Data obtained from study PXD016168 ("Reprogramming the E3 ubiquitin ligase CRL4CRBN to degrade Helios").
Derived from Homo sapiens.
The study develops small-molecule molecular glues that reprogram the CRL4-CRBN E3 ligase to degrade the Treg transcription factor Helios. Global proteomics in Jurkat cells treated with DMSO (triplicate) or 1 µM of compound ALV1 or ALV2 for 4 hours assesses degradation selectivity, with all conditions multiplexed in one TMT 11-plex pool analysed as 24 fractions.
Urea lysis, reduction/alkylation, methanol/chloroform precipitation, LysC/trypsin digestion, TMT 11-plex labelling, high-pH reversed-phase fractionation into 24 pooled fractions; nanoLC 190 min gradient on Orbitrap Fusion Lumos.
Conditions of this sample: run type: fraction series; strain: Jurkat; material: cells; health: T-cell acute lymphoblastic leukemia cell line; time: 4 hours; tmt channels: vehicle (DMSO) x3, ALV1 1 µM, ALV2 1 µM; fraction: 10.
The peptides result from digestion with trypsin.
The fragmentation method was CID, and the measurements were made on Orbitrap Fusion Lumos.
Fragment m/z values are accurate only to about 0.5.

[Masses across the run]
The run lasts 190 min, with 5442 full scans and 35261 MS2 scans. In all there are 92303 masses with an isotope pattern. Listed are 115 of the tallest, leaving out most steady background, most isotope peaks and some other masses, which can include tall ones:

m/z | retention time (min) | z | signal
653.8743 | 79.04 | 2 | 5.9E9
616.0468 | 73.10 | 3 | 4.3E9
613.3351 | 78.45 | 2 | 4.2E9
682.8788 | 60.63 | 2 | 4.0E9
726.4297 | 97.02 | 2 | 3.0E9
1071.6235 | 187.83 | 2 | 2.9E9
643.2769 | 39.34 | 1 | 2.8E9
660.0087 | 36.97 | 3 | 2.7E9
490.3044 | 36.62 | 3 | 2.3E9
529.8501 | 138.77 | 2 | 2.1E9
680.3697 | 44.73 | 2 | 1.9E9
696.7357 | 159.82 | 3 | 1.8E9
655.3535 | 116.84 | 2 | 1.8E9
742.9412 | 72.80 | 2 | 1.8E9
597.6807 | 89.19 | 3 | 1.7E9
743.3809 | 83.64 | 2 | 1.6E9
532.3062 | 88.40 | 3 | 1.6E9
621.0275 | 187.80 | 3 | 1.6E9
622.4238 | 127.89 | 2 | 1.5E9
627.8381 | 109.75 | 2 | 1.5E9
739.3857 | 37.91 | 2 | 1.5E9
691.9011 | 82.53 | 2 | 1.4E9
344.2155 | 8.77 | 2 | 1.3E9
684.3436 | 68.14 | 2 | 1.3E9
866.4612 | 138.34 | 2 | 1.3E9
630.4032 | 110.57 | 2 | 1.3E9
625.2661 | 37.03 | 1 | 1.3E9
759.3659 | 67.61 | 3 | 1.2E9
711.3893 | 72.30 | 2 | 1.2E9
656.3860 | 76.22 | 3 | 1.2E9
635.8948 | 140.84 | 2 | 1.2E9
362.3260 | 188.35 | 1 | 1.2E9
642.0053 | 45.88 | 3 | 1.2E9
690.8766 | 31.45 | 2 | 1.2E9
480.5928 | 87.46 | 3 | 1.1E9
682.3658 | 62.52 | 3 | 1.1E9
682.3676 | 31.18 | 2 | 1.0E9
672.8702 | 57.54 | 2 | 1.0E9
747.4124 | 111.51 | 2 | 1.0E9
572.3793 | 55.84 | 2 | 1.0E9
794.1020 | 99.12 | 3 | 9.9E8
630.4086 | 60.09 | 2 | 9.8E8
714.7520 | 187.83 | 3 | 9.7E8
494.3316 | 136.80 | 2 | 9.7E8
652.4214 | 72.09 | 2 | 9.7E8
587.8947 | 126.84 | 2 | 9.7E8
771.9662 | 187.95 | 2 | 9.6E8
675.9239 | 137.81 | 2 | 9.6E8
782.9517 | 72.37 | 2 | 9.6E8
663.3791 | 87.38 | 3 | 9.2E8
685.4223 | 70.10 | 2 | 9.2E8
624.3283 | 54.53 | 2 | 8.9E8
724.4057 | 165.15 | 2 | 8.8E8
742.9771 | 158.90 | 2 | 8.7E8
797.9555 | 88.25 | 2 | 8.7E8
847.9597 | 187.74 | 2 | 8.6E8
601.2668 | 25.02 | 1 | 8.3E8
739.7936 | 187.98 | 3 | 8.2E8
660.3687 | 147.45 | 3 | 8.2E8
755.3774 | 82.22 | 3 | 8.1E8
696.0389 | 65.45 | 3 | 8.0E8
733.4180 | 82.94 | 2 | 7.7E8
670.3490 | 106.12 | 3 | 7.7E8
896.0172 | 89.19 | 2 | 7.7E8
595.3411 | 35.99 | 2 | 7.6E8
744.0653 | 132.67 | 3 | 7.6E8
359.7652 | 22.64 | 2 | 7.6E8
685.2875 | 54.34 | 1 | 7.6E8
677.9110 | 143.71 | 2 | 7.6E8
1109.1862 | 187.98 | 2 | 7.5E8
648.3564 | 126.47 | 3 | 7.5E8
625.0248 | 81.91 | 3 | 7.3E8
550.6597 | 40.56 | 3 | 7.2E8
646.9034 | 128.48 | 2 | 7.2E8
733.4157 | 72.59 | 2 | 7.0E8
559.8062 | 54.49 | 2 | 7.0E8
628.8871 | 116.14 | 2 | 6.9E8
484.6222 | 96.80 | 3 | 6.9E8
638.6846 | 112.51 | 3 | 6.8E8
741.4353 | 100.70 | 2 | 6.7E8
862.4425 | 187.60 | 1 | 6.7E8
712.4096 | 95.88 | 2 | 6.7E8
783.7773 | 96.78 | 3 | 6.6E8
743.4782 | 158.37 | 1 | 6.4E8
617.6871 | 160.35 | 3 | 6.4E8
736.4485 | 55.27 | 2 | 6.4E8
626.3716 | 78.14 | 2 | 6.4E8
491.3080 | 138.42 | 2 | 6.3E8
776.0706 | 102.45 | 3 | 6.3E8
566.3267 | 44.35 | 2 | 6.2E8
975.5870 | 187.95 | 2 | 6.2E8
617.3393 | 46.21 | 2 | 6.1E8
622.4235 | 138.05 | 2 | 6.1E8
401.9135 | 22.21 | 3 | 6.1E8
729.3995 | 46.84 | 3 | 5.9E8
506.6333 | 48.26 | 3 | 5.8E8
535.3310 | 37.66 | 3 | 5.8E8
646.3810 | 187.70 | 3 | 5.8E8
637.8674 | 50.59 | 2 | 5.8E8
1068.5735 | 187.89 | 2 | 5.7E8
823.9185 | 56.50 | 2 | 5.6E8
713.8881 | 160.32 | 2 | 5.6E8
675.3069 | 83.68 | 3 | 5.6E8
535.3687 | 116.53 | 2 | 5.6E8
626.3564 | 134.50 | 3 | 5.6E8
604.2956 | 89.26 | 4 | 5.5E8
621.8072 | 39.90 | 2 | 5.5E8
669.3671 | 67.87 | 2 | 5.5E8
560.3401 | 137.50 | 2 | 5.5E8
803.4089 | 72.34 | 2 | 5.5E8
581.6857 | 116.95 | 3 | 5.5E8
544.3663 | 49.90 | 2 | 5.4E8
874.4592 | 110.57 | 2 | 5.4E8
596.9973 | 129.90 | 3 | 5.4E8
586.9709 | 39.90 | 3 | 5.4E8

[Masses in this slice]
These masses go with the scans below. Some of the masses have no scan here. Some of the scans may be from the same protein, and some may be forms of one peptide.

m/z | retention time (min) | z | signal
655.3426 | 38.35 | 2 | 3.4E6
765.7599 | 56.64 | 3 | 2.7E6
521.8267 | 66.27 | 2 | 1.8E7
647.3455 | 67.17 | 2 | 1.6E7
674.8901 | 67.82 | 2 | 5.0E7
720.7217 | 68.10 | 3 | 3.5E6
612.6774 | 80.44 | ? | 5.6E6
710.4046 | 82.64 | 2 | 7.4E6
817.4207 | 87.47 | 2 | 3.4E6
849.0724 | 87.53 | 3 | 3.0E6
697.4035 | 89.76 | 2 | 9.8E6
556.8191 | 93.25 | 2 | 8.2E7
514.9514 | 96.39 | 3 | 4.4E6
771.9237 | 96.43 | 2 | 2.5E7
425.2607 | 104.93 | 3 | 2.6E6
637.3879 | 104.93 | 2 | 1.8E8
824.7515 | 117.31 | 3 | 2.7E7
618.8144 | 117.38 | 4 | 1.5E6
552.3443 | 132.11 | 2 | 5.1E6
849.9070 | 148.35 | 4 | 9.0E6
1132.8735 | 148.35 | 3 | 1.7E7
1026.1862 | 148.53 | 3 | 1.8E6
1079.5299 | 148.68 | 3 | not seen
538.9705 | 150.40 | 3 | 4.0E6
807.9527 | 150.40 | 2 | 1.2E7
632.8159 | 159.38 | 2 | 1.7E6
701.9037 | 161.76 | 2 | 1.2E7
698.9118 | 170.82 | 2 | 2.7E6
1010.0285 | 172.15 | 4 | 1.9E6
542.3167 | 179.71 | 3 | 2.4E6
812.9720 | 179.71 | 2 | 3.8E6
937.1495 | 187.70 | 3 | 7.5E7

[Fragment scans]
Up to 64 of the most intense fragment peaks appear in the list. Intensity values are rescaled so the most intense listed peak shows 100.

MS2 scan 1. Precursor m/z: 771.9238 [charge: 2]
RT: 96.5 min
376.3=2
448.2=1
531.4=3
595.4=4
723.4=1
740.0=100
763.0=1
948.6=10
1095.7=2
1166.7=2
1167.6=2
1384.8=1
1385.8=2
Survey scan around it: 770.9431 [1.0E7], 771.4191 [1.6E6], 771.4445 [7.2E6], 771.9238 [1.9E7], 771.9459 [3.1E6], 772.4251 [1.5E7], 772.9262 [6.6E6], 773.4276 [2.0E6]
Possible peptides:
1) [TMT6plex]-M[Oxidation]AFPQFAEK[TMT6plex]	highly likely
Source protein: Ubiquitin carboxyl-terminal hydrolase 14 (USP14, P54578)
Peak assignments: y1 (376.3); b2 (448.2); b3 (595.4); y6 (948.6); y7 (1095.7); y8 (1166.7); b8 (1167.6)

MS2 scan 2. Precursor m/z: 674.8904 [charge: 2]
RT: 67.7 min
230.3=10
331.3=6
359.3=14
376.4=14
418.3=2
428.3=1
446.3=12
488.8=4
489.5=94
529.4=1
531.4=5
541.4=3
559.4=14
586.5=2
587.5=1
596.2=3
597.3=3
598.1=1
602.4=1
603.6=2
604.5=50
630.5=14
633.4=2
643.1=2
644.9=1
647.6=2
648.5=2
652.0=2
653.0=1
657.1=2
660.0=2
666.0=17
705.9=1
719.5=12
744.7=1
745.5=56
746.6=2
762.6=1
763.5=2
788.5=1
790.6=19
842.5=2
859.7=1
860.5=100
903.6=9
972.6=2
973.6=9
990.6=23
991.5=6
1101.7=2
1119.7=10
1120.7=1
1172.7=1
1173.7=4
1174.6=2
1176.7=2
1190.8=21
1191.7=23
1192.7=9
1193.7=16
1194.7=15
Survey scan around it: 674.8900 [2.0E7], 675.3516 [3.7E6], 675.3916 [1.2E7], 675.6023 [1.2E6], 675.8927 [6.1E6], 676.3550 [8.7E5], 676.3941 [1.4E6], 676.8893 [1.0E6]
Possible peptides:
1) [TMT6plex]-ESLADDLK[TMT6plex]	almost certain
Source protein: WD repeat, SAM and U-box domain-containing protein 1 (WDSUB1, Q8N9V3)
Peak assignments: a1 (331.3); b1 (359.3); y1 (376.4); a2 (418.3); b2 (446.3); y2 (489.5); a3 (531.4); b3-H2O (541.4); b3 (559.4); y3 (604.5); b4 (630.5); precursor-H2O^2 (666.0); y4 (719.5); b5 (745.5); b5 13C (746.6); y5 (790.6); b6 (860.5); y6 (903.6); b7 (973.6); y7 (990.6); y7 13C (991.5)

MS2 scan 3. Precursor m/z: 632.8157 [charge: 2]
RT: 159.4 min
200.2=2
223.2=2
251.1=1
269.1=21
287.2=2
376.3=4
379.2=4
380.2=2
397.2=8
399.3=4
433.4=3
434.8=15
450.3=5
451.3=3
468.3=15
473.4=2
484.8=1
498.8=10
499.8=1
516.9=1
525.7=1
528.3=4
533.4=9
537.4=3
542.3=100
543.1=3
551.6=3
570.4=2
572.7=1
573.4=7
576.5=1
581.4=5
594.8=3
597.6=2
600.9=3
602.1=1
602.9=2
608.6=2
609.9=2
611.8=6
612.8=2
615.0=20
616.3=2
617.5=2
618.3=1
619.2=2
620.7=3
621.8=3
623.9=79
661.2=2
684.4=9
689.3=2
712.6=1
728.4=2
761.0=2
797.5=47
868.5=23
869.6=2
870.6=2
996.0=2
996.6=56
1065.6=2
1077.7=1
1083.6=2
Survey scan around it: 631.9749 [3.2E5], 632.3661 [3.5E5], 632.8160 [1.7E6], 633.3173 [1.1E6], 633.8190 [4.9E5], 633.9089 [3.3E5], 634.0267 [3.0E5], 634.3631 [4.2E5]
Possible peptides:
1) [TMT6plex]-C[Carbamidomethyl]FFIAQSY	almost certain
Source protein: Signal recognition particle subunit SRP68 (SRP68, Q9UHB9)
Peak assignments: y2 (269.1); y3-H2O (379.2); y3 (397.2); y4-H2O (450.3); y4 (468.3); b2 (537.4); y5 (581.4); precursor-H2O^2 (623.9); b3 (684.4); y6 (728.4); b4 (797.5); b5 (868.5); b5 13C (869.6); b6 (996.6); b7-H2O (1065.6); b7 (1083.6)

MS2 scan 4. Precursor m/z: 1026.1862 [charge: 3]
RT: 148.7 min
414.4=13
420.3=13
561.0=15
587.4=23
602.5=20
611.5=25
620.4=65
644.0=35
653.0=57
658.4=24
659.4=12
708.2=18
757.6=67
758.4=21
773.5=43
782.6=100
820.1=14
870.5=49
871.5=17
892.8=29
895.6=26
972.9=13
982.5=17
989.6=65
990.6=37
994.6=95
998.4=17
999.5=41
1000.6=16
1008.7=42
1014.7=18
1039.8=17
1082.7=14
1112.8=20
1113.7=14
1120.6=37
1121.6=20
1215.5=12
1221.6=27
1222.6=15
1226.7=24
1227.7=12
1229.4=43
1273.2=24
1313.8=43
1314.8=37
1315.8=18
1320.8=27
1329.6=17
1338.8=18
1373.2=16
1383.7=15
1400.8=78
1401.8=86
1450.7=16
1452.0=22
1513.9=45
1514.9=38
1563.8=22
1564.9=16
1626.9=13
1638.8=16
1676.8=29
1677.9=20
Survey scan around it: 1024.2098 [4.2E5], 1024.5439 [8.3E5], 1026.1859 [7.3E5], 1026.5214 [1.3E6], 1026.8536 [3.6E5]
Possible peptides:
1) [TMT6plex]-GAGTAADTDMTTQLISSNLELHSLSTGR	almost certain
Source protein: Proteasome subunit beta type-7 (PSMB7, Q99436)
Peak assignments: y4 (420.3); b10^2 (561.0); b5 (587.4); b11^2 (611.5); y6 (620.4); b6 (658.4); b6 13C (659.4); y14^2 or y7 (757.6); b7 (773.5); b14^2 (782.6); y8 (870.5); y8 13C (871.5); b9 (989.6); b9 13C (990.6); y9 (999.5); y9 13C (1000.6); b19^2 (1039.8); y10 (1112.8); y10 13C (1113.7); b10 (1120.6); b10 13C (1121.6); b11 (1221.6); b11 13C (1222.6); y11 (1226.7); y11 13C (1227.7); b22^2 (1229.4); y12 (1313.8); y12 13C (1314.8); b24^2 (1329.6); y13-NH3 (1383.7); y13 (1400.8); y13 13C (1401.8); b13 (1450.7); b27^2 (1452.0); y14 (1513.9); y14 13C (1514.9); b14 (1563.8); b14 13C (1564.9); y15 (1626.9); b15 (1676.8); b15 13C (1677.9)

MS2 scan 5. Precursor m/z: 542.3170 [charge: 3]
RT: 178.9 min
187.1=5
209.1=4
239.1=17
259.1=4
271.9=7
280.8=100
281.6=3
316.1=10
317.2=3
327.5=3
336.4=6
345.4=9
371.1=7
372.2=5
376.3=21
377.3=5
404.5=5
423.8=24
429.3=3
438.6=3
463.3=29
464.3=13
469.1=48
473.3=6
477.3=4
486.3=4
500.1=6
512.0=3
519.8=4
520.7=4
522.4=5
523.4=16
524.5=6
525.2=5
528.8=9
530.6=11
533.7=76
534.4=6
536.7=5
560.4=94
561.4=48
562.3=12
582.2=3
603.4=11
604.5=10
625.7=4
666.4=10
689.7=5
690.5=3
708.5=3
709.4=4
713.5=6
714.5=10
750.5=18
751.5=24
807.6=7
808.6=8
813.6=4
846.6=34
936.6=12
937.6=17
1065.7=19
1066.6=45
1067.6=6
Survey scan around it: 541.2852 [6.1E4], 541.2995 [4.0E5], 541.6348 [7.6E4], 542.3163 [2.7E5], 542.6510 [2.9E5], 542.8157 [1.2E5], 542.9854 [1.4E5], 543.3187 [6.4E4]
Possible peptides:
1) [TMT6plex]-LFLFGEEPSK[TMT6plex]	almost certain
Source protein: Ankyrin repeat and LEM domain-containing protein 2 (ANKLE2, Q86XL3)
Peak assignments: y3^2 (280.8); y4^2 (345.4); y1 (376.3); y1 13C (377.3); y2 (463.3); b6^2 (469.1); y7^2 (512.0); b7^2 (533.7); y3 (560.4); b3 (603.4); b4 (750.5); b5 (807.6); b6 (936.6); b7 (1065.7)

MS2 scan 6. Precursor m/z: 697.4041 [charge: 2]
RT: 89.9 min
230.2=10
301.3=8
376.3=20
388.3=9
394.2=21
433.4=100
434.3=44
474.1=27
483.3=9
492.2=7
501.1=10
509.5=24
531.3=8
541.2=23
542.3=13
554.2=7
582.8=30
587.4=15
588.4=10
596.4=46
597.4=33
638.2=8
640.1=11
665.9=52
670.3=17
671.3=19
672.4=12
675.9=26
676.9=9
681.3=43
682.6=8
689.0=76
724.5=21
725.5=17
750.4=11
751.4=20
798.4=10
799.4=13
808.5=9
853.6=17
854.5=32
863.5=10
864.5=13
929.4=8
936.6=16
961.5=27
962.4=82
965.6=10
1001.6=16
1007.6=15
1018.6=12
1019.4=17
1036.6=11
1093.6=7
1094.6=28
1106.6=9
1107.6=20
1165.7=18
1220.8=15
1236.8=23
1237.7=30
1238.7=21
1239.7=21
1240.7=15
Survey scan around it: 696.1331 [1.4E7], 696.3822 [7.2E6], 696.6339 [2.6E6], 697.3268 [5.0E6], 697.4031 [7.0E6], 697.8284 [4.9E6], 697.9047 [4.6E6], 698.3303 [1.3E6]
Possible peptides:
1) [TMT6plex]-ASAQYITAALR	more likely than not
Source protein: Ubiquitin carboxyl-terminal hydrolase 14 (USP14, P54578), if the peptide is right
Peak assignments: b1 (301.3); b2 (388.3); y5 (531.3); b4 (587.4); b5 (750.4); b6 (863.5); b8-NH3 (1018.6); y10 (1093.6); b9 (1106.6)

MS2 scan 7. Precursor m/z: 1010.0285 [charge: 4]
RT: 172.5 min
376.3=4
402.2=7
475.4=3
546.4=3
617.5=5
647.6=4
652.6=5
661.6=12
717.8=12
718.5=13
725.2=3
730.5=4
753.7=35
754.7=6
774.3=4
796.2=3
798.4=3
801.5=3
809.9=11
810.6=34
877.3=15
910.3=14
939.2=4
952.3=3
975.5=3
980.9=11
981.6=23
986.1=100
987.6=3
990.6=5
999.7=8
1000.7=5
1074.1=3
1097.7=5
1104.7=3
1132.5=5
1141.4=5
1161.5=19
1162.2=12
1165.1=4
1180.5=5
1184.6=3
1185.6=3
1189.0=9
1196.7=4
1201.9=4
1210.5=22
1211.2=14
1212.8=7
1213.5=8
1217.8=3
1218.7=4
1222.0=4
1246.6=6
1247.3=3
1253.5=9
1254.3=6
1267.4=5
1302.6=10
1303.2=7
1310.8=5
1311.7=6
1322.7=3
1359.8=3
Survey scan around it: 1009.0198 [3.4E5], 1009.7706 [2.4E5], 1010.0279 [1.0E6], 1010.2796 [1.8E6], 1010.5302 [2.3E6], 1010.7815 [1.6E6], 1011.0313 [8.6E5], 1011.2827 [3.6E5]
Possible peptides:
1) [TMT6plex]-GDPQQQSITHIAIPQEAYNAVHVSGS[Phospho]PTALAAVK[TMT6plex]	more likely than not
2) [TMT6plex]-GDPQQQSITHIAIPQEAYNAVHVS[Phospho]GSPTALAAVK[TMT6plex]	less likely
The peaks do not settle the modification site.
Source protein: Transcriptional regulator QRICH1 (QRICH1, Q2TAL8)
Peak assignments, assuming the first: y1 (376.3); b2 (402.2); y2 (475.4); y3 (546.4); y4 (617.5); b10^2 (661.6); b11^2 (717.8); y5 (730.5); b12^2 (753.7); y6 (801.5); b13^2 or y15-H3PO4^2 (809.9); b26-H3PO4^3 (980.9); y8-H2O (981.6); y8 (999.7); y8 13C (1000.7); b9 (1184.6); b20^2 (1196.7); y21^2 (1210.5); y22-H3PO4^2 (1217.8); y23-H3PO4^2 (1253.5); y23^2 (1302.6); y11 (1310.8); y12-H3PO4 (1311.7)

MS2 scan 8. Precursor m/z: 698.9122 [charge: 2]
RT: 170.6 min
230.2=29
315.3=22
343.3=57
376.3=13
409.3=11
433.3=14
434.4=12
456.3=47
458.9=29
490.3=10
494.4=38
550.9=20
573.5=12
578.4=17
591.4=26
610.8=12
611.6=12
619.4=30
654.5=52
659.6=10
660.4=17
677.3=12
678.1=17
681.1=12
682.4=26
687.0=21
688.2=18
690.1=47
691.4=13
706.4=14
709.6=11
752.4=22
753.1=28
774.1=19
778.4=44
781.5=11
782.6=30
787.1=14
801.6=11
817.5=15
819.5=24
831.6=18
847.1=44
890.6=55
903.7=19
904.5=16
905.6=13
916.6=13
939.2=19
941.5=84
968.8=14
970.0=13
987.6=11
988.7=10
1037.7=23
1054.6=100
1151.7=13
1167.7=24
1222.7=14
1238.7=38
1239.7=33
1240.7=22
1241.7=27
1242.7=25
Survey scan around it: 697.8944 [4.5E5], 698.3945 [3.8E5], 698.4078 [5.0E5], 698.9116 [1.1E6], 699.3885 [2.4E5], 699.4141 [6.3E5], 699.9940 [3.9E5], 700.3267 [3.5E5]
Possible peptides:
1) [TMT6plex]-LLYSLAFNAR	almost certain
Source protein: Ubiquitin-protein ligase E3C (UBE3C, Q15386)
Peak assignments: a1 (315.3); b1 (343.3); b2 (456.3); y5 (578.4); a3 (591.4); b3 (619.4); precursor-H2O^2 (690.1); y6 (691.4); b4 (706.4); y7 (778.4); b5-H2O (801.6); b5 (819.5); b6 (890.6); y8 (941.5); b7 (1037.7); y9 (1054.6); b8 (1151.7); b9 (1222.7)

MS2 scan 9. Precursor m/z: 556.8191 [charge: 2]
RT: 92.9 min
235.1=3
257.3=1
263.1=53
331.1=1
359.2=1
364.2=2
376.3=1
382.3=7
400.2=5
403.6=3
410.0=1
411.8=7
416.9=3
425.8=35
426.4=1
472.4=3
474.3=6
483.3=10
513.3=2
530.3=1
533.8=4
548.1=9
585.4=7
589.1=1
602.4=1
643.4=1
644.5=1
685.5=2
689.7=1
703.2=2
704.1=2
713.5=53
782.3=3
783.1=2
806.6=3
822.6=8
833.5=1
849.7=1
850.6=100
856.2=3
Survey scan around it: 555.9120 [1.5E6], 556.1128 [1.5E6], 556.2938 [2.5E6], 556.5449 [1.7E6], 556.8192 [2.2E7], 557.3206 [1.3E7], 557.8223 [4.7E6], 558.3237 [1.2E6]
Possible peptides:
1) [TMT6plex]-ELLQHPF	almost certain
Source protein: Serine/threonine-protein kinase PAK 2 (PAK2, Q13177) (or a close relative)
Peak assignments: y2 (263.1); y3-H2O (382.3); y3 (400.2); b5^2 (425.8); b2 (472.4); b6^2 (474.3); precursor-H2O^2 (548.1); b3 (585.4); a4 (685.5); b4 (713.5); a5 (822.6); b5 (850.6)

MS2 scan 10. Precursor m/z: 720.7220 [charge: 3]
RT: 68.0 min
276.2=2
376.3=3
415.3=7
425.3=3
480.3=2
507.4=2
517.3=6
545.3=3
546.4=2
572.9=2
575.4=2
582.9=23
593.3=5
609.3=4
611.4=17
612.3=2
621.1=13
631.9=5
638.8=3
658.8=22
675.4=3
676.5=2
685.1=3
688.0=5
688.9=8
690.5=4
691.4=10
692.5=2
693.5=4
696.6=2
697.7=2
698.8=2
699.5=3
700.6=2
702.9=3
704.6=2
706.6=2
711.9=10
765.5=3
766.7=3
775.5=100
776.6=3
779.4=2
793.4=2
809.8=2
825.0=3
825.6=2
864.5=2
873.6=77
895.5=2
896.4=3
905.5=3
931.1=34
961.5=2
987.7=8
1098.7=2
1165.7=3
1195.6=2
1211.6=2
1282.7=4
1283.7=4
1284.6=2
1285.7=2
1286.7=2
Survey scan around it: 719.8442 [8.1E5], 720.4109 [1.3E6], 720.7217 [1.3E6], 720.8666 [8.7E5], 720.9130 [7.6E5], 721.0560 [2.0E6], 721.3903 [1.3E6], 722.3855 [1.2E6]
Possible peptides:
1) SVIDPVPAPVGDSHVDGAAK[TMT6plex]	almost certain
Source protein: Serine/threonine-protein kinase PAK 2 (PAK2, Q13177)
Peak assignments: y1 (376.3); b4 (415.3); y4 (575.4); y16^3 (582.9); b6 (611.4); b6 13C (612.3); y17^3 (621.1); y18^3 (658.8); y12^2 (691.4); y14^2 (775.5); y15^2 (825.0); y16^2 (873.6); y17^2 (931.1); y18^2 (987.7)

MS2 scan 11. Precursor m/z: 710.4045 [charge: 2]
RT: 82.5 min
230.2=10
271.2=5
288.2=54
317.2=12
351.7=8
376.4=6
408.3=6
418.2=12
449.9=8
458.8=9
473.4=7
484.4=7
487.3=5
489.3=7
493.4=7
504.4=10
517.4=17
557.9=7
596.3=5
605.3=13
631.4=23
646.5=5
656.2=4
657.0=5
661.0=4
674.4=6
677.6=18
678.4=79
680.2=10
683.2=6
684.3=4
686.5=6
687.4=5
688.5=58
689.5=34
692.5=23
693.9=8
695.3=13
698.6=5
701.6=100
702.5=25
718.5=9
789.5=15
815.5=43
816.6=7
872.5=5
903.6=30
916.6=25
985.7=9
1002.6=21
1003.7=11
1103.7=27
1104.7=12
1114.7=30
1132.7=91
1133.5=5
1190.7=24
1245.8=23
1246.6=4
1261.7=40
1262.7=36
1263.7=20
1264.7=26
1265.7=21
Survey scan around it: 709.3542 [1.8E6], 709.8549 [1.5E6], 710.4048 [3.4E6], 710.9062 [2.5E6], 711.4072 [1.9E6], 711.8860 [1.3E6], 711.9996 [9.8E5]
Possible peptides:
1) [TMT6plex]-STVNALTSELR	almost certain
Source protein: Rootletin (CROCC, Q5TZA2)
Peak assignments: y2-NH3 (271.2); y2 (288.2); b1 (317.2); b2 (418.2); y4-NH3 (487.3); a3 (489.3); y4 (504.4); b3 (517.4); y5 (605.3); b4 (631.4); a5 (674.4); precursor-H2O^2 (701.6); y6 (718.5); y7 (789.5); b6 (815.5); b6 13C (816.6); y8 (903.6); b7 (916.6); b8-H2O (985.7); y9 (1002.6); b8 (1003.7); y10 (1103.7); y10 13C (1104.7); b9-H2O (1114.7); b9 (1132.7); b9 13C (1133.5); b10 (1245.8); b10 13C (1246.6)

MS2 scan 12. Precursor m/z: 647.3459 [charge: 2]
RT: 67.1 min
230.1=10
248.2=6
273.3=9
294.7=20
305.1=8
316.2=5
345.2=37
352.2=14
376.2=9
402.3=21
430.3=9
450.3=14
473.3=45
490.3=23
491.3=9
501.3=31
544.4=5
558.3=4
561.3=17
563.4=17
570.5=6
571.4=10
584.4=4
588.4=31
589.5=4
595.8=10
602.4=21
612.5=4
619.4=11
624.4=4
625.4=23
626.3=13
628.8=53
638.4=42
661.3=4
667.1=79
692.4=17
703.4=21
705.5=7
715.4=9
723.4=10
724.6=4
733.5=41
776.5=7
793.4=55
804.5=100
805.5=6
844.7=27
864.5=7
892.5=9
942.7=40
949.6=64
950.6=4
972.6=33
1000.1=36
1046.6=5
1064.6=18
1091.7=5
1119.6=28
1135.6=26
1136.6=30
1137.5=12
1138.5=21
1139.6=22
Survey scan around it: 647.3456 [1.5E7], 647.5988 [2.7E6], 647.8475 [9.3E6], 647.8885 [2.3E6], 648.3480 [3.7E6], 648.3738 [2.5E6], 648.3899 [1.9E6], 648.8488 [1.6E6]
Possible peptides:
1) [TMT6plex]-DGVTMAPAFR	almost certain
Source protein: Fibronectin type III and SPRY domain-containing protein 1 (FSD1, Q9BTV5)
Peak assignments: y2-NH3 (305.1); b1 (345.2); y3-NH3 (376.2); b2 (402.3); a3 (473.3); y4 (490.3); y4 13C (491.3); b3 (501.3); y5-NH3 (544.4); y5 (561.3); b4-H2O (584.4); b4 (602.4); precursor-H2O^2 (638.4); y6 (692.4); a5 (705.5); b5-H2O (715.4); b5 (733.5); y7 (793.4); b6 (804.5); b6 13C (805.5); y8 (892.5); y9 (949.6); y9 13C (950.6); b8 (972.6); a9 (1091.7); b9 (1119.6)

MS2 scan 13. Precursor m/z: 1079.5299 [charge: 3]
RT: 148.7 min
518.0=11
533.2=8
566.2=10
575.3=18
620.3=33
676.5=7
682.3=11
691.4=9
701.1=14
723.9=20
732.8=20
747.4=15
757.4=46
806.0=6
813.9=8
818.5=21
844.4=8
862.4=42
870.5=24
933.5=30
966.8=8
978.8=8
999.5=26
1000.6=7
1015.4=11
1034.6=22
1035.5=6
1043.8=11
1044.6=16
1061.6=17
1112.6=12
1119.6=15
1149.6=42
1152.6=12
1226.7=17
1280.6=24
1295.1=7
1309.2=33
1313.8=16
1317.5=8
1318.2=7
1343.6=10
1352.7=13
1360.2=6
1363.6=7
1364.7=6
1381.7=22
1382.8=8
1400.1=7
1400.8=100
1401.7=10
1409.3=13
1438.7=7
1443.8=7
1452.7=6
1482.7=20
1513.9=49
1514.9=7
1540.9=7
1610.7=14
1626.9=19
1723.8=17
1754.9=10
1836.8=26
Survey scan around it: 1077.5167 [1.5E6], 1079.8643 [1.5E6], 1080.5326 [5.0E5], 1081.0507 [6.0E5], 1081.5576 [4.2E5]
Against scan 4, this peptide measures about 160.03 Da heavier. The peaks in common include that scan's y8, y9, y10, y11, y12, y13, y14 and y15. Shifted by that mass: that scan's b5 to 747.4 (b6 here), b6 to 818.5 (b7 here), b7 to 933.5 (b8 here), b9 to 1149.6 (b10 here), b10 to 1280.6 (b11 here).
Possible peptides:
1) [TMT6plex]-C[Carbamidomethyl]GAGTAADTDMTTQLISSNLELHSLSTGR	almost certain
Source protein: Proteasome subunit beta type-7 (PSMB7, Q99436)
Peak assignments: b9^2 (518.0); y5 (533.2); b4 (575.3); y6 (620.3); b5 (676.5); y13^2 (701.1); b6 (747.4); y7 (757.4); b14^2 (806.0); y15^2 (813.9); b7 (818.5); b15^2 (862.4); y8 (870.5); b8 (933.5); y9 (999.5); y9 13C (1000.6); b9 (1034.6); b9 13C (1035.5); y19^2 (1044.6); y10 (1112.6); b20^2 (1119.6); b10 (1149.6); y21^2 (1152.6); y11 (1226.7); b11 (1280.6); b23^2 (1309.2); y12 (1313.8); b24-H2O^2 (1343.6); b24^2 (1352.7); y26^2 (1360.2); b12-H2O (1363.6); b12-H2O 13C (1364.7); b12 (1381.7); y13 (1400.8); y13 13C (1401.7); b25^2 (1409.3); b26-H2O^2 (1443.8); b26^2 (1452.7); b13 (1482.7); y14 (1513.9); y14 13C (1514.9); b14 (1610.7); y15 (1626.9); b15 (1723.8); y16 (1754.9); b16 (1836.8)

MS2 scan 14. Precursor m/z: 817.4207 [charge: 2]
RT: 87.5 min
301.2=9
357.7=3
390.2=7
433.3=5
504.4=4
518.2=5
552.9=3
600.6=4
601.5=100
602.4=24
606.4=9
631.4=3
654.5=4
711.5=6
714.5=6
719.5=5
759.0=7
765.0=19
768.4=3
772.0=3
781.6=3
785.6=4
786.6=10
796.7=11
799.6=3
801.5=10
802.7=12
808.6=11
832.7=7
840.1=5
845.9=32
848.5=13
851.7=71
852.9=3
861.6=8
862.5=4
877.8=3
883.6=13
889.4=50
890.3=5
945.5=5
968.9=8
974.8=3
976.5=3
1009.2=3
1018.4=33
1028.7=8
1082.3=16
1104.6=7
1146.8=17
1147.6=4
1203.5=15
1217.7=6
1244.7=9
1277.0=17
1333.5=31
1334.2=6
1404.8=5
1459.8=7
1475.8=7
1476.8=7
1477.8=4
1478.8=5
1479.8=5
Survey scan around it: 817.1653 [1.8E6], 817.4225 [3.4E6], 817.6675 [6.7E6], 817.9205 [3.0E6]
Possible peptides:
1) [TMT6plex]-C[Carbamidomethyl]SELEQQLLER	highly likely
Source protein: Rootletin (CROCC, Q5TZA2)
Peak assignments: b1 (390.2); b3 (606.4); b4 (719.5); y6-H2O (768.4); y6 (786.6); precursor-H2O^2 (808.6); b5 (848.5); b6 (976.5); y8 (1028.7); b7 (1104.6); b8 (1217.7); y10 (1244.7); b10 (1459.8)

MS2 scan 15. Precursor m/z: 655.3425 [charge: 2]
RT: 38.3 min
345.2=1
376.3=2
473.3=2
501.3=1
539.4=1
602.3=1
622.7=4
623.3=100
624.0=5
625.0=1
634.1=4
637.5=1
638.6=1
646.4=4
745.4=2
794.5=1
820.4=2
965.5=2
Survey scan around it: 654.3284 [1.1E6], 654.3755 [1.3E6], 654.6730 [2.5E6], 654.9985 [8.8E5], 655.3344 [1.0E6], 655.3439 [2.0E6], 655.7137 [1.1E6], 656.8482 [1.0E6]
Against scan 12, the neutral mass is about 15.99 Da heavier. Shared peaks include that scan's b1 and b3. Moved by the same mass: that scan's b6 to 820.4.
Possible peptides:
1) [TMT6plex]-DGVTM[Oxidation]APAFR	highly likely
Source protein: Fibronectin type III and SPRY domain-containing protein 1 (FSD1, Q9BTV5)
Peak assignments: b1 (345.2); b3 (501.3); precursor-H2O^2 (646.4); b6 (820.4)

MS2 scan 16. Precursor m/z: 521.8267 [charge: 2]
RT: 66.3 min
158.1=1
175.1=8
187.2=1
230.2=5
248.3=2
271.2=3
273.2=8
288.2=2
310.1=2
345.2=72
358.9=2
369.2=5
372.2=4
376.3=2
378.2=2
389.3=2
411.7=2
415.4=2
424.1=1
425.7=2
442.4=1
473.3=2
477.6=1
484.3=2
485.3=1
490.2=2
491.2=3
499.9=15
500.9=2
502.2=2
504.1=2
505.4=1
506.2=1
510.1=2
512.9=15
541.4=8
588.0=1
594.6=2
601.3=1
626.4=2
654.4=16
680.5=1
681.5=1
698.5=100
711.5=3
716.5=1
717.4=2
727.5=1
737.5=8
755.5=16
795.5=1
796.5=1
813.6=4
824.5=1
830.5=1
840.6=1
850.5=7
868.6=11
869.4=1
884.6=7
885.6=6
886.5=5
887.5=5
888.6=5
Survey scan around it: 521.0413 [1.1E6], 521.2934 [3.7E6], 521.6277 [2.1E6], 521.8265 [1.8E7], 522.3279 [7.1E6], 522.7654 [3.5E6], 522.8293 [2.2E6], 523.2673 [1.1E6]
Possible peptides:
1) [TMT6plex]-DPVLTLR	almost certain
Source protein: Ankyrin repeat and LEM domain-containing protein 2 (ANKLE2, Q86XL3)
Peak assignments: y1 (175.1); y2-NH3 (271.2); b1 (345.2); y3-NH3 (372.2); precursor-H2O^2 (512.9); b3 (541.4); a4 (626.4); b4 (654.4); y6 (698.5); b5-H2O (737.5); b5 (755.5); b6-H2O (850.5); b6 (868.6); b6 13C (869.4)

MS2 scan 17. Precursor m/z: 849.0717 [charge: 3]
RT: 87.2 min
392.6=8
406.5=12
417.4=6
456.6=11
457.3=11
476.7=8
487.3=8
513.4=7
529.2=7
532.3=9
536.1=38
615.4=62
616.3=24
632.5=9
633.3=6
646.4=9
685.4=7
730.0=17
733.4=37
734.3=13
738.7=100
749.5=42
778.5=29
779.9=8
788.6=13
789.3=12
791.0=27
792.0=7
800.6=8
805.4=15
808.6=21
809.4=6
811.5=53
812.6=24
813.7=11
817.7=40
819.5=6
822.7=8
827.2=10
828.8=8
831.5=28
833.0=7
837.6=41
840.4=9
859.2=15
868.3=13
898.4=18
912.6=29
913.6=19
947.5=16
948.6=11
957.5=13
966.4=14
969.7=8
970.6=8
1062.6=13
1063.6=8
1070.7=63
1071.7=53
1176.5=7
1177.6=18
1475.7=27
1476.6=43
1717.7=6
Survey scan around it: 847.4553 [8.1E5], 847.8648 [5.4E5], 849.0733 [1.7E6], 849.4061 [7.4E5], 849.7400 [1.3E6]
Possible peptides:
1) [TMT6plex]-AWQPVTGTPDSNDVDSNDLER	almost certain
Source protein: Protein spinster homolog 3 (SPNS3, Q6ZMD2)
Peak assignments: b5^2 (406.5); y3 (417.4); b2 (487.3); y4 (532.3); b8^2 (536.1); b3 (615.4); b3 13C (616.3); y11^2 (632.5); y5 (646.4); b11^2 (685.4); y6 (733.4); y6 13C (734.3); y13^2 (738.7); y14-H2O^2 (779.9); y14^2 (789.3); b13-H2O^2 (791.0); y15-H2O^2 (808.6); b5 (811.5); b5 13C (812.6); y15^2 (817.7); y7-NH3 (831.5); y16^2 (868.3); b6 (912.6); b6 13C (913.6); y8 (947.5); y8 13C (948.6); y18^2 (966.4); b7 (969.7); y9 (1062.6); y9 13C (1063.6); b8 (1070.7); b8 13C (1071.7); y10 (1176.5); y13 (1475.7); y16-NH3 (1717.7)

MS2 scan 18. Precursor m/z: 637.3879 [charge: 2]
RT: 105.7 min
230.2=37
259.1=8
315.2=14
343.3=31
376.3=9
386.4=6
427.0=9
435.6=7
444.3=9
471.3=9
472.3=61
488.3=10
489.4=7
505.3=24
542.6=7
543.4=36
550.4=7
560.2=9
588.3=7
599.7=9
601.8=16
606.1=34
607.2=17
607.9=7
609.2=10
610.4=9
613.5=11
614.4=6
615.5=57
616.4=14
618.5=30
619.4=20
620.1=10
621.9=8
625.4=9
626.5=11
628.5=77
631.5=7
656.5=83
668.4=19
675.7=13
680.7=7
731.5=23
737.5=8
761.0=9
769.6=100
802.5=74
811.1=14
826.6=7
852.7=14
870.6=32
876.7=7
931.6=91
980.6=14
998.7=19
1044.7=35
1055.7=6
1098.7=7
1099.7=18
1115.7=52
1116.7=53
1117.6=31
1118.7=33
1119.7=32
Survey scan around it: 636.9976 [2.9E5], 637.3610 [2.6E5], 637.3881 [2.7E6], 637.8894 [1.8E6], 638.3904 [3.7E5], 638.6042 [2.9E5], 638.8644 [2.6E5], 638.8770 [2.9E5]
Possible peptides:
1) [TMT6plex]-LEALITQTR	almost certain
Source protein: Signal recognition particle subunit SRP68 (SRP68, Q9UHB9)
Peak assignments: a1 (315.2); b1 (343.3); y3-H2O (386.4); a2 (444.3); b2 (472.3); y4-NH3 (488.3); y4 (505.3); b3 (543.4); y5 (618.5); precursor-H2O^2 (628.5); b4 (656.5); y6 (731.5); b5 (769.6); y7 (802.5); b6-H2O (852.7); b6 (870.6); y8 (931.6); b7-H2O (980.6); b7 (998.7); b8 (1099.7)

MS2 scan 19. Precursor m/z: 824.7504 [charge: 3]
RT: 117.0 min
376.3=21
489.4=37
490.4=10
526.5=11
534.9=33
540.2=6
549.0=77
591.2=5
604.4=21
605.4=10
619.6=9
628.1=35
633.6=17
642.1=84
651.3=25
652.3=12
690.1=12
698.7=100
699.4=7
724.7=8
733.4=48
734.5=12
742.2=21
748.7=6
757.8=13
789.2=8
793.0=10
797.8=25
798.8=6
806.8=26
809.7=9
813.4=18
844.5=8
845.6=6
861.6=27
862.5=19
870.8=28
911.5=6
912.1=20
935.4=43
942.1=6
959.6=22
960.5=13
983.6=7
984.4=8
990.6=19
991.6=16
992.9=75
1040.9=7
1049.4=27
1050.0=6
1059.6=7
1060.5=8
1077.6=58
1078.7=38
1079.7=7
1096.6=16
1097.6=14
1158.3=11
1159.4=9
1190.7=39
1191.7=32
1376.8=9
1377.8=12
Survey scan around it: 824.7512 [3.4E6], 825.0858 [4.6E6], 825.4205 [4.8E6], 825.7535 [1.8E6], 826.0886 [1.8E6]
Possible peptides:
1) [TMT6plex]-NFC[Carbamidomethyl]PPNHWLSEQEDIK[TMT6plex]	almost certain
Source protein: Ubiquitin-protein ligase E3C (UBE3C, Q15386)
Peak assignments: y1 (376.3); y2 (489.4); y2 13C (490.4); b7^2 (549.0); y3 (604.4); y3 13C (605.4); b8^2 (642.1); b3 (651.3); b3 13C (652.3); b9^2 (698.7); y4 (733.4); y4 13C (734.5); b10^2 (742.2); y10^2 (757.8); b11^2 (806.8); y5-NH3 (844.5); y5 (861.6); y5 13C (862.5); b12^2 (870.8); y13^2 (911.5); b13^2 (935.4); b6 (959.6); b6 13C (960.5); b14-H2O^2 (983.6); y6 (990.6); b14^2 (992.9); b15^2 (1049.4); y7-H2O (1059.6); y7-NH3 (1060.5); y7 (1077.6); y7 13C (1078.7); b7 (1096.6); b7 13C (1097.6); y8 (1190.7); y8 13C (1191.7); y9 (1376.8)

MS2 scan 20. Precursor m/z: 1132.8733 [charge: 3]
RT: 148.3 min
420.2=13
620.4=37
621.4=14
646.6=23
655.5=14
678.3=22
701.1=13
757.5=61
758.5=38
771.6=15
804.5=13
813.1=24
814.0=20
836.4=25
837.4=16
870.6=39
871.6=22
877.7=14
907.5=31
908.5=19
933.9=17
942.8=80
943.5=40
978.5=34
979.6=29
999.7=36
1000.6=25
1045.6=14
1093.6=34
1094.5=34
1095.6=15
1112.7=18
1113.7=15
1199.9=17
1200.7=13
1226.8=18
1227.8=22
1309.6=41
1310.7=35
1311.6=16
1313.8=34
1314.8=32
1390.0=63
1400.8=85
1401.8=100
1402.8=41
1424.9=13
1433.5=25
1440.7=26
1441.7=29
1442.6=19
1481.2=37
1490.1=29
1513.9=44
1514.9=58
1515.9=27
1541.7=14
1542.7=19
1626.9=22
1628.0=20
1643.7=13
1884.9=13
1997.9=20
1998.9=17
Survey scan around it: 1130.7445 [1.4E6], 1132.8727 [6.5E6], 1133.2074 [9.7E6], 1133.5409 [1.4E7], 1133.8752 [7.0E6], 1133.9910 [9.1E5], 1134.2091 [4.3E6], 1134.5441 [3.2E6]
Relative to scan 13, this peptide measures about 160.03 Da heavier. Recurring here: that scan's y9, y10, y11, y12, y13, y13^2, y14 and y15. Shifted by that mass: scan 13's b5 to 836.4 (b6 here), b6 to 907.5 (b7 here), b7 to 978.5 (b8 here), b8 to 1093.6 (b9 here), b10 to 1309.6 (b11 here).
Possible peptides:
1) [TMT6plex]-C[Carbamidomethyl]C[Carbamidomethyl]GAGTAADTDMTTQLISSNLELHSLSTGR	almost certain
Source protein: Proteasome subunit beta type-7 (PSMB7, Q99436)
Peak assignments: y4 (420.2); y6 (620.4); y6 13C (621.4); b11^2 (655.5); b4 (678.3); y13^2 (701.1); y7 (757.5); y7 13C (758.5); b13^2 (771.6); b6 (836.4); b6 13C (837.4); y8 (870.6); y8 13C (871.6); b7 (907.5); b7 13C (908.5); b16^2 (942.8); b8 (978.5); y9 (999.7); y9 13C (1000.6); b9 (1093.6); y10 (1112.7); y10 13C (1113.7); b21^2 (1199.9); y11 (1226.8); b11 (1309.6); b11 13C (1310.7); y12 (1313.8); y12 13C (1314.8); y13 (1400.8); b12 (1440.7); b12 13C (1441.7); y14 (1513.9); b13 (1541.7); y15 (1626.9); y15 13C (1628.0)

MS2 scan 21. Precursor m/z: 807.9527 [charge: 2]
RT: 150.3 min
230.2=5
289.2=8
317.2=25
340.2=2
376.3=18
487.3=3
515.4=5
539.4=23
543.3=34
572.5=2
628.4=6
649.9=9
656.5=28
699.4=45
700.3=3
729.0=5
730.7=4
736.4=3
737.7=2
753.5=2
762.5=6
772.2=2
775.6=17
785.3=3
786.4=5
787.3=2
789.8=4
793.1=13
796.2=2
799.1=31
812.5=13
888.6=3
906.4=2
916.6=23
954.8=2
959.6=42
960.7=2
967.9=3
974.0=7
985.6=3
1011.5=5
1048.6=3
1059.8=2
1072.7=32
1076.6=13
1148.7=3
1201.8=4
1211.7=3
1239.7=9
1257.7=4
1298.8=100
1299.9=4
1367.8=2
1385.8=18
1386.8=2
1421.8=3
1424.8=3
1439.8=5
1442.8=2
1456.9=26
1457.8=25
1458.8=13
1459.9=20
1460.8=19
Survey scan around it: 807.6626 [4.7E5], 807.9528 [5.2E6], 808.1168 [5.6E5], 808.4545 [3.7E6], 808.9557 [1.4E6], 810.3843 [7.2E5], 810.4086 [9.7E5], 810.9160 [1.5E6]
Possible peptides:
1) [TMT6plex]-SPELFLC[Carbamidomethyl]YK[TMT6plex]	almost certain
Source protein: DENN domain-containing protein 4C (DENND4C, Q5VZ89)
Peak assignments: a1 (289.2); b1 (317.2); y1 (376.3); a3 (515.4); y2 (539.4); b3 (543.3); a4 (628.4); y8^2 (649.9); b4 (656.5); y3 (699.4); y3 13C (700.3); a5 (775.6); precursor-H2O^2 (799.1); y4 (812.5); a6 (888.6); b6 (916.6); y5 (959.6); y5 13C (960.7); a7 (1048.6); y6 (1072.7); b7 (1076.6); y7 (1201.8); a8 (1211.7); b8 (1239.7); y8 (1298.8); y8 13C (1299.9)

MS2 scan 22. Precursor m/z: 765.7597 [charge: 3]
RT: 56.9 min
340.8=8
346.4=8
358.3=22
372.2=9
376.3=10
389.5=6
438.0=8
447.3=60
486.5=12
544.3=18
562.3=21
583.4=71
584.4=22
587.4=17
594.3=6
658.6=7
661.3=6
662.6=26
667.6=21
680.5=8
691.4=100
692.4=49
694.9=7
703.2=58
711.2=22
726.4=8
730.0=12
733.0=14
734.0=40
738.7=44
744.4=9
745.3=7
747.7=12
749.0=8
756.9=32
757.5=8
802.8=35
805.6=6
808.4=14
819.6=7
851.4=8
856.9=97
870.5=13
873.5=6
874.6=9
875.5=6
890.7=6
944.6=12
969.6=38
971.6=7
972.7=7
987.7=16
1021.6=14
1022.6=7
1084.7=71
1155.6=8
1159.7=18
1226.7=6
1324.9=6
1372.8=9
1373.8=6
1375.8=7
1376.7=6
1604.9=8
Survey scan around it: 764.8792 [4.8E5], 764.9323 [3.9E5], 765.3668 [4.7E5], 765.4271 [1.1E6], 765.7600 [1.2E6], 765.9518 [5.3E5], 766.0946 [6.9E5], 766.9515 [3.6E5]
Possible peptides:
1) [TMT6plex]-QPQPPPPPPPAAAQPPPGAPR at M+1	almost certain
Source protein: Striatin-interacting protein 1 (STRIP1, Q5VSL9)
Peak assignments: y7^2 (346.4); b1 (358.3); b6^2 (438.0); b7^2 (486.5); b3 (583.4); b3 13C (584.4); y6 (594.3); b11-H2O^2 (658.6); y14^2 (662.6); b11^2 (667.6); b4 (680.5); y7 (691.4); y7 13C (692.4); b12^2 (703.2); y15^2 (711.2); b13^2 (738.7); b14^2 (802.8); y17^2 (808.4); y8 (819.6); b15^2 (851.4); y18^2 (856.9); y9-NH3 (873.5); b6 (874.6); b6 13C (875.5); y10-NH3 (944.6); b7 (971.6); y13 (1226.7)

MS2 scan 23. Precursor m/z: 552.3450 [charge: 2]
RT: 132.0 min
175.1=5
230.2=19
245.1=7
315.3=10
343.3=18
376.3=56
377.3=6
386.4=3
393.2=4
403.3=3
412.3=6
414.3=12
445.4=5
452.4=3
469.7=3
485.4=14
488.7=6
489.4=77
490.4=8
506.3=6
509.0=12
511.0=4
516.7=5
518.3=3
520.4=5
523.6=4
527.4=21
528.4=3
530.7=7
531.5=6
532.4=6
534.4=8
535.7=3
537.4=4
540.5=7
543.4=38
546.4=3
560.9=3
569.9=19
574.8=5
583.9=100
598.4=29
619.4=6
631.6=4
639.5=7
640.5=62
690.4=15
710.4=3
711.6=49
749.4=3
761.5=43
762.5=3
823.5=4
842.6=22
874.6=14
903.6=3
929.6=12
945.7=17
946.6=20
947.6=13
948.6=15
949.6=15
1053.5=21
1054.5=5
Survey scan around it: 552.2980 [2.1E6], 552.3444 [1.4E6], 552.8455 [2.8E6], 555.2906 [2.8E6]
Possible peptides:
1) [TMT6plex]-IAALM[Oxidation]LAR	highly likely
Source protein: Coiled-coil domain-containing protein 177 (CCDC177, Q9NQR7)
Peak assignments: y1 (175.1); a1 (315.3); b1 (343.3); a2 (386.4); b2 (414.3); b3 (485.4); y4 (506.3); precursor-H2O^2 (543.4); b4 (598.4); y5 (619.4); y6 (690.4); y7 (761.5); y7 13C (762.5); b7 (929.6)

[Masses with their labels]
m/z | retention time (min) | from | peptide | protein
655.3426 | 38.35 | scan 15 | [TMT6plex]-DGVTM[Oxidation]APAFR | FSD1
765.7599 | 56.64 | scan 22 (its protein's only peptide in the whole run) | [TMT6plex]-QPQPPPPPPPAAAQPPPGAPR at M+1 | STRIP1 (rests on one peptide)
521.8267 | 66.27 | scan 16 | [TMT6plex]-DPVLTLR | ANKLE2
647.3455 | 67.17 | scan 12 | [TMT6plex]-DGVTMAPAFR | FSD1
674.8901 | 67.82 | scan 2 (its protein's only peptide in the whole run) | [TMT6plex]-ESLADDLK[TMT6plex] | WDSUB1 (rests on one peptide)
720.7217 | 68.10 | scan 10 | SVIDPVPAPVGDSHVDGAAK[TMT6plex] | PAK2
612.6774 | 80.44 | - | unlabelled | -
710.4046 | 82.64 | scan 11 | [TMT6plex]-STVNALTSELR | CROCC
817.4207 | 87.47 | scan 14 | [TMT6plex]-C[Carbamidomethyl]SELEQQLLER | CROCC
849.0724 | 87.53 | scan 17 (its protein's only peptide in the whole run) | [TMT6plex]-AWQPVTGTPDSNDVDSNDLER | SPNS3 (rests on one peptide)
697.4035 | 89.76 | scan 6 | [TMT6plex]-ASAQYITAALR (uncertain) | USP14, if the peptide is right
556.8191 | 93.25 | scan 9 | [TMT6plex]-ELLQHPF | PAK2 (or a close relative)
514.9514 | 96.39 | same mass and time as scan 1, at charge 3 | [TMT6plex]-M[Oxidation]AFPQFAEK[TMT6plex] | USP14
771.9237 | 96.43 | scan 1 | [TMT6plex]-M[Oxidation]AFPQFAEK[TMT6plex] | USP14
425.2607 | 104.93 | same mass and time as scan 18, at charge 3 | [TMT6plex]-LEALITQTR | SRP68
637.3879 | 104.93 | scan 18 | [TMT6plex]-LEALITQTR | SRP68
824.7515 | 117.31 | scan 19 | [TMT6plex]-NFC[Carbamidomethyl]PPNHWLSEQEDIK[TMT6plex] | UBE3C
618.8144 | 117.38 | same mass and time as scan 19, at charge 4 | [TMT6plex]-NFC[Carbamidomethyl]PPNHWLSEQEDIK[TMT6plex] | UBE3C
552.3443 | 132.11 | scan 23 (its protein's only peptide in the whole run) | [TMT6plex]-IAALM[Oxidation]LAR | CCDC177 (rests on one peptide)
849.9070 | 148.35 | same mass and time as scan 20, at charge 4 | [TMT6plex]-C[Carbamidomethyl]C[Carbamidomethyl]GAGTAADTDMTTQLISSNLELHSLSTGR | PSMB7
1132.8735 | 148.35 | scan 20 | [TMT6plex]-C[Carbamidomethyl]C[Carbamidomethyl]GAGTAADTDMTTQLISSNLELHSLSTGR | PSMB7
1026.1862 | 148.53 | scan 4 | [TMT6plex]-GAGTAADTDMTTQLISSNLELHSLSTGR | PSMB7
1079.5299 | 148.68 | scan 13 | [TMT6plex]-C[Carbamidomethyl]GAGTAADTDMTTQLISSNLELHSLSTGR | PSMB7
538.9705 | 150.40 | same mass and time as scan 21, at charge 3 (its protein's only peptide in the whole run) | [TMT6plex]-SPELFLC[Carbamidomethyl]YK[TMT6plex] | DENND4C (rests on one peptide)
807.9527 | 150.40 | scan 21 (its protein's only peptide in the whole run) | [TMT6plex]-SPELFLC[Carbamidomethyl]YK[TMT6plex] | DENND4C (rests on one peptide)
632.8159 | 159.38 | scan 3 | [TMT6plex]-C[Carbamidomethyl]FFIAQSY | SRP68
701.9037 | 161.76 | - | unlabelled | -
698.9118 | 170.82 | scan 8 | [TMT6plex]-LLYSLAFNAR | UBE3C
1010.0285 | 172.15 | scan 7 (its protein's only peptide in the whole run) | [TMT6plex]-GDPQQQSITHIAIPQEAYNAVHVSGS[Phospho]PTALAAVK[TMT6plex] (site uncertain) | QRICH1 (rests on one peptide)
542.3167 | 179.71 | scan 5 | [TMT6plex]-LFLFGEEPSK[TMT6plex] | ANKLE2
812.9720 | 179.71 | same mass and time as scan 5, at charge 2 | [TMT6plex]-LFLFGEEPSK[TMT6plex] | ANKLE2
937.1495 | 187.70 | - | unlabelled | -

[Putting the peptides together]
- Scans 3 and 18: 2 peptides of Signal recognition particle subunit SRP68 (SRP68, Q9UHB9). These scans cover residues 278-286 and 466-473 of its 627 residues.
- Scans 4, 13 and 20: 3 peptides of Proteasome subunit beta type-7 (PSMB7, Q99436). These scans cover residues 86-115 of its 277 residues.
- Scans 5 and 16: 2 peptides of Ankyrin repeat and LEM domain-containing protein 2 (ANKLE2, Q86XL3). These scans cover residues 515-521 and 824-833 of its 938 residues.
- Scans 8 and 19: 2 peptides of Ubiquitin-protein ligase E3C (UBE3C, Q15386). These scans cover residues 445-454 and 620-635 of its 1083 residues.
- Scans 9 and 10: 2 peptides of Serine/threonine-protein kinase PAK 2 (PAK2, Q13177). These scans cover residues 197-216 and 493-499 of its 524 residues. 1 of the peptides could also come from a close relative.
- Scans 11 and 14: 2 peptides of Rootletin (CROCC, Q5TZA2). These scans cover residues 187-197 and 1108-1118 of its 2017 residues.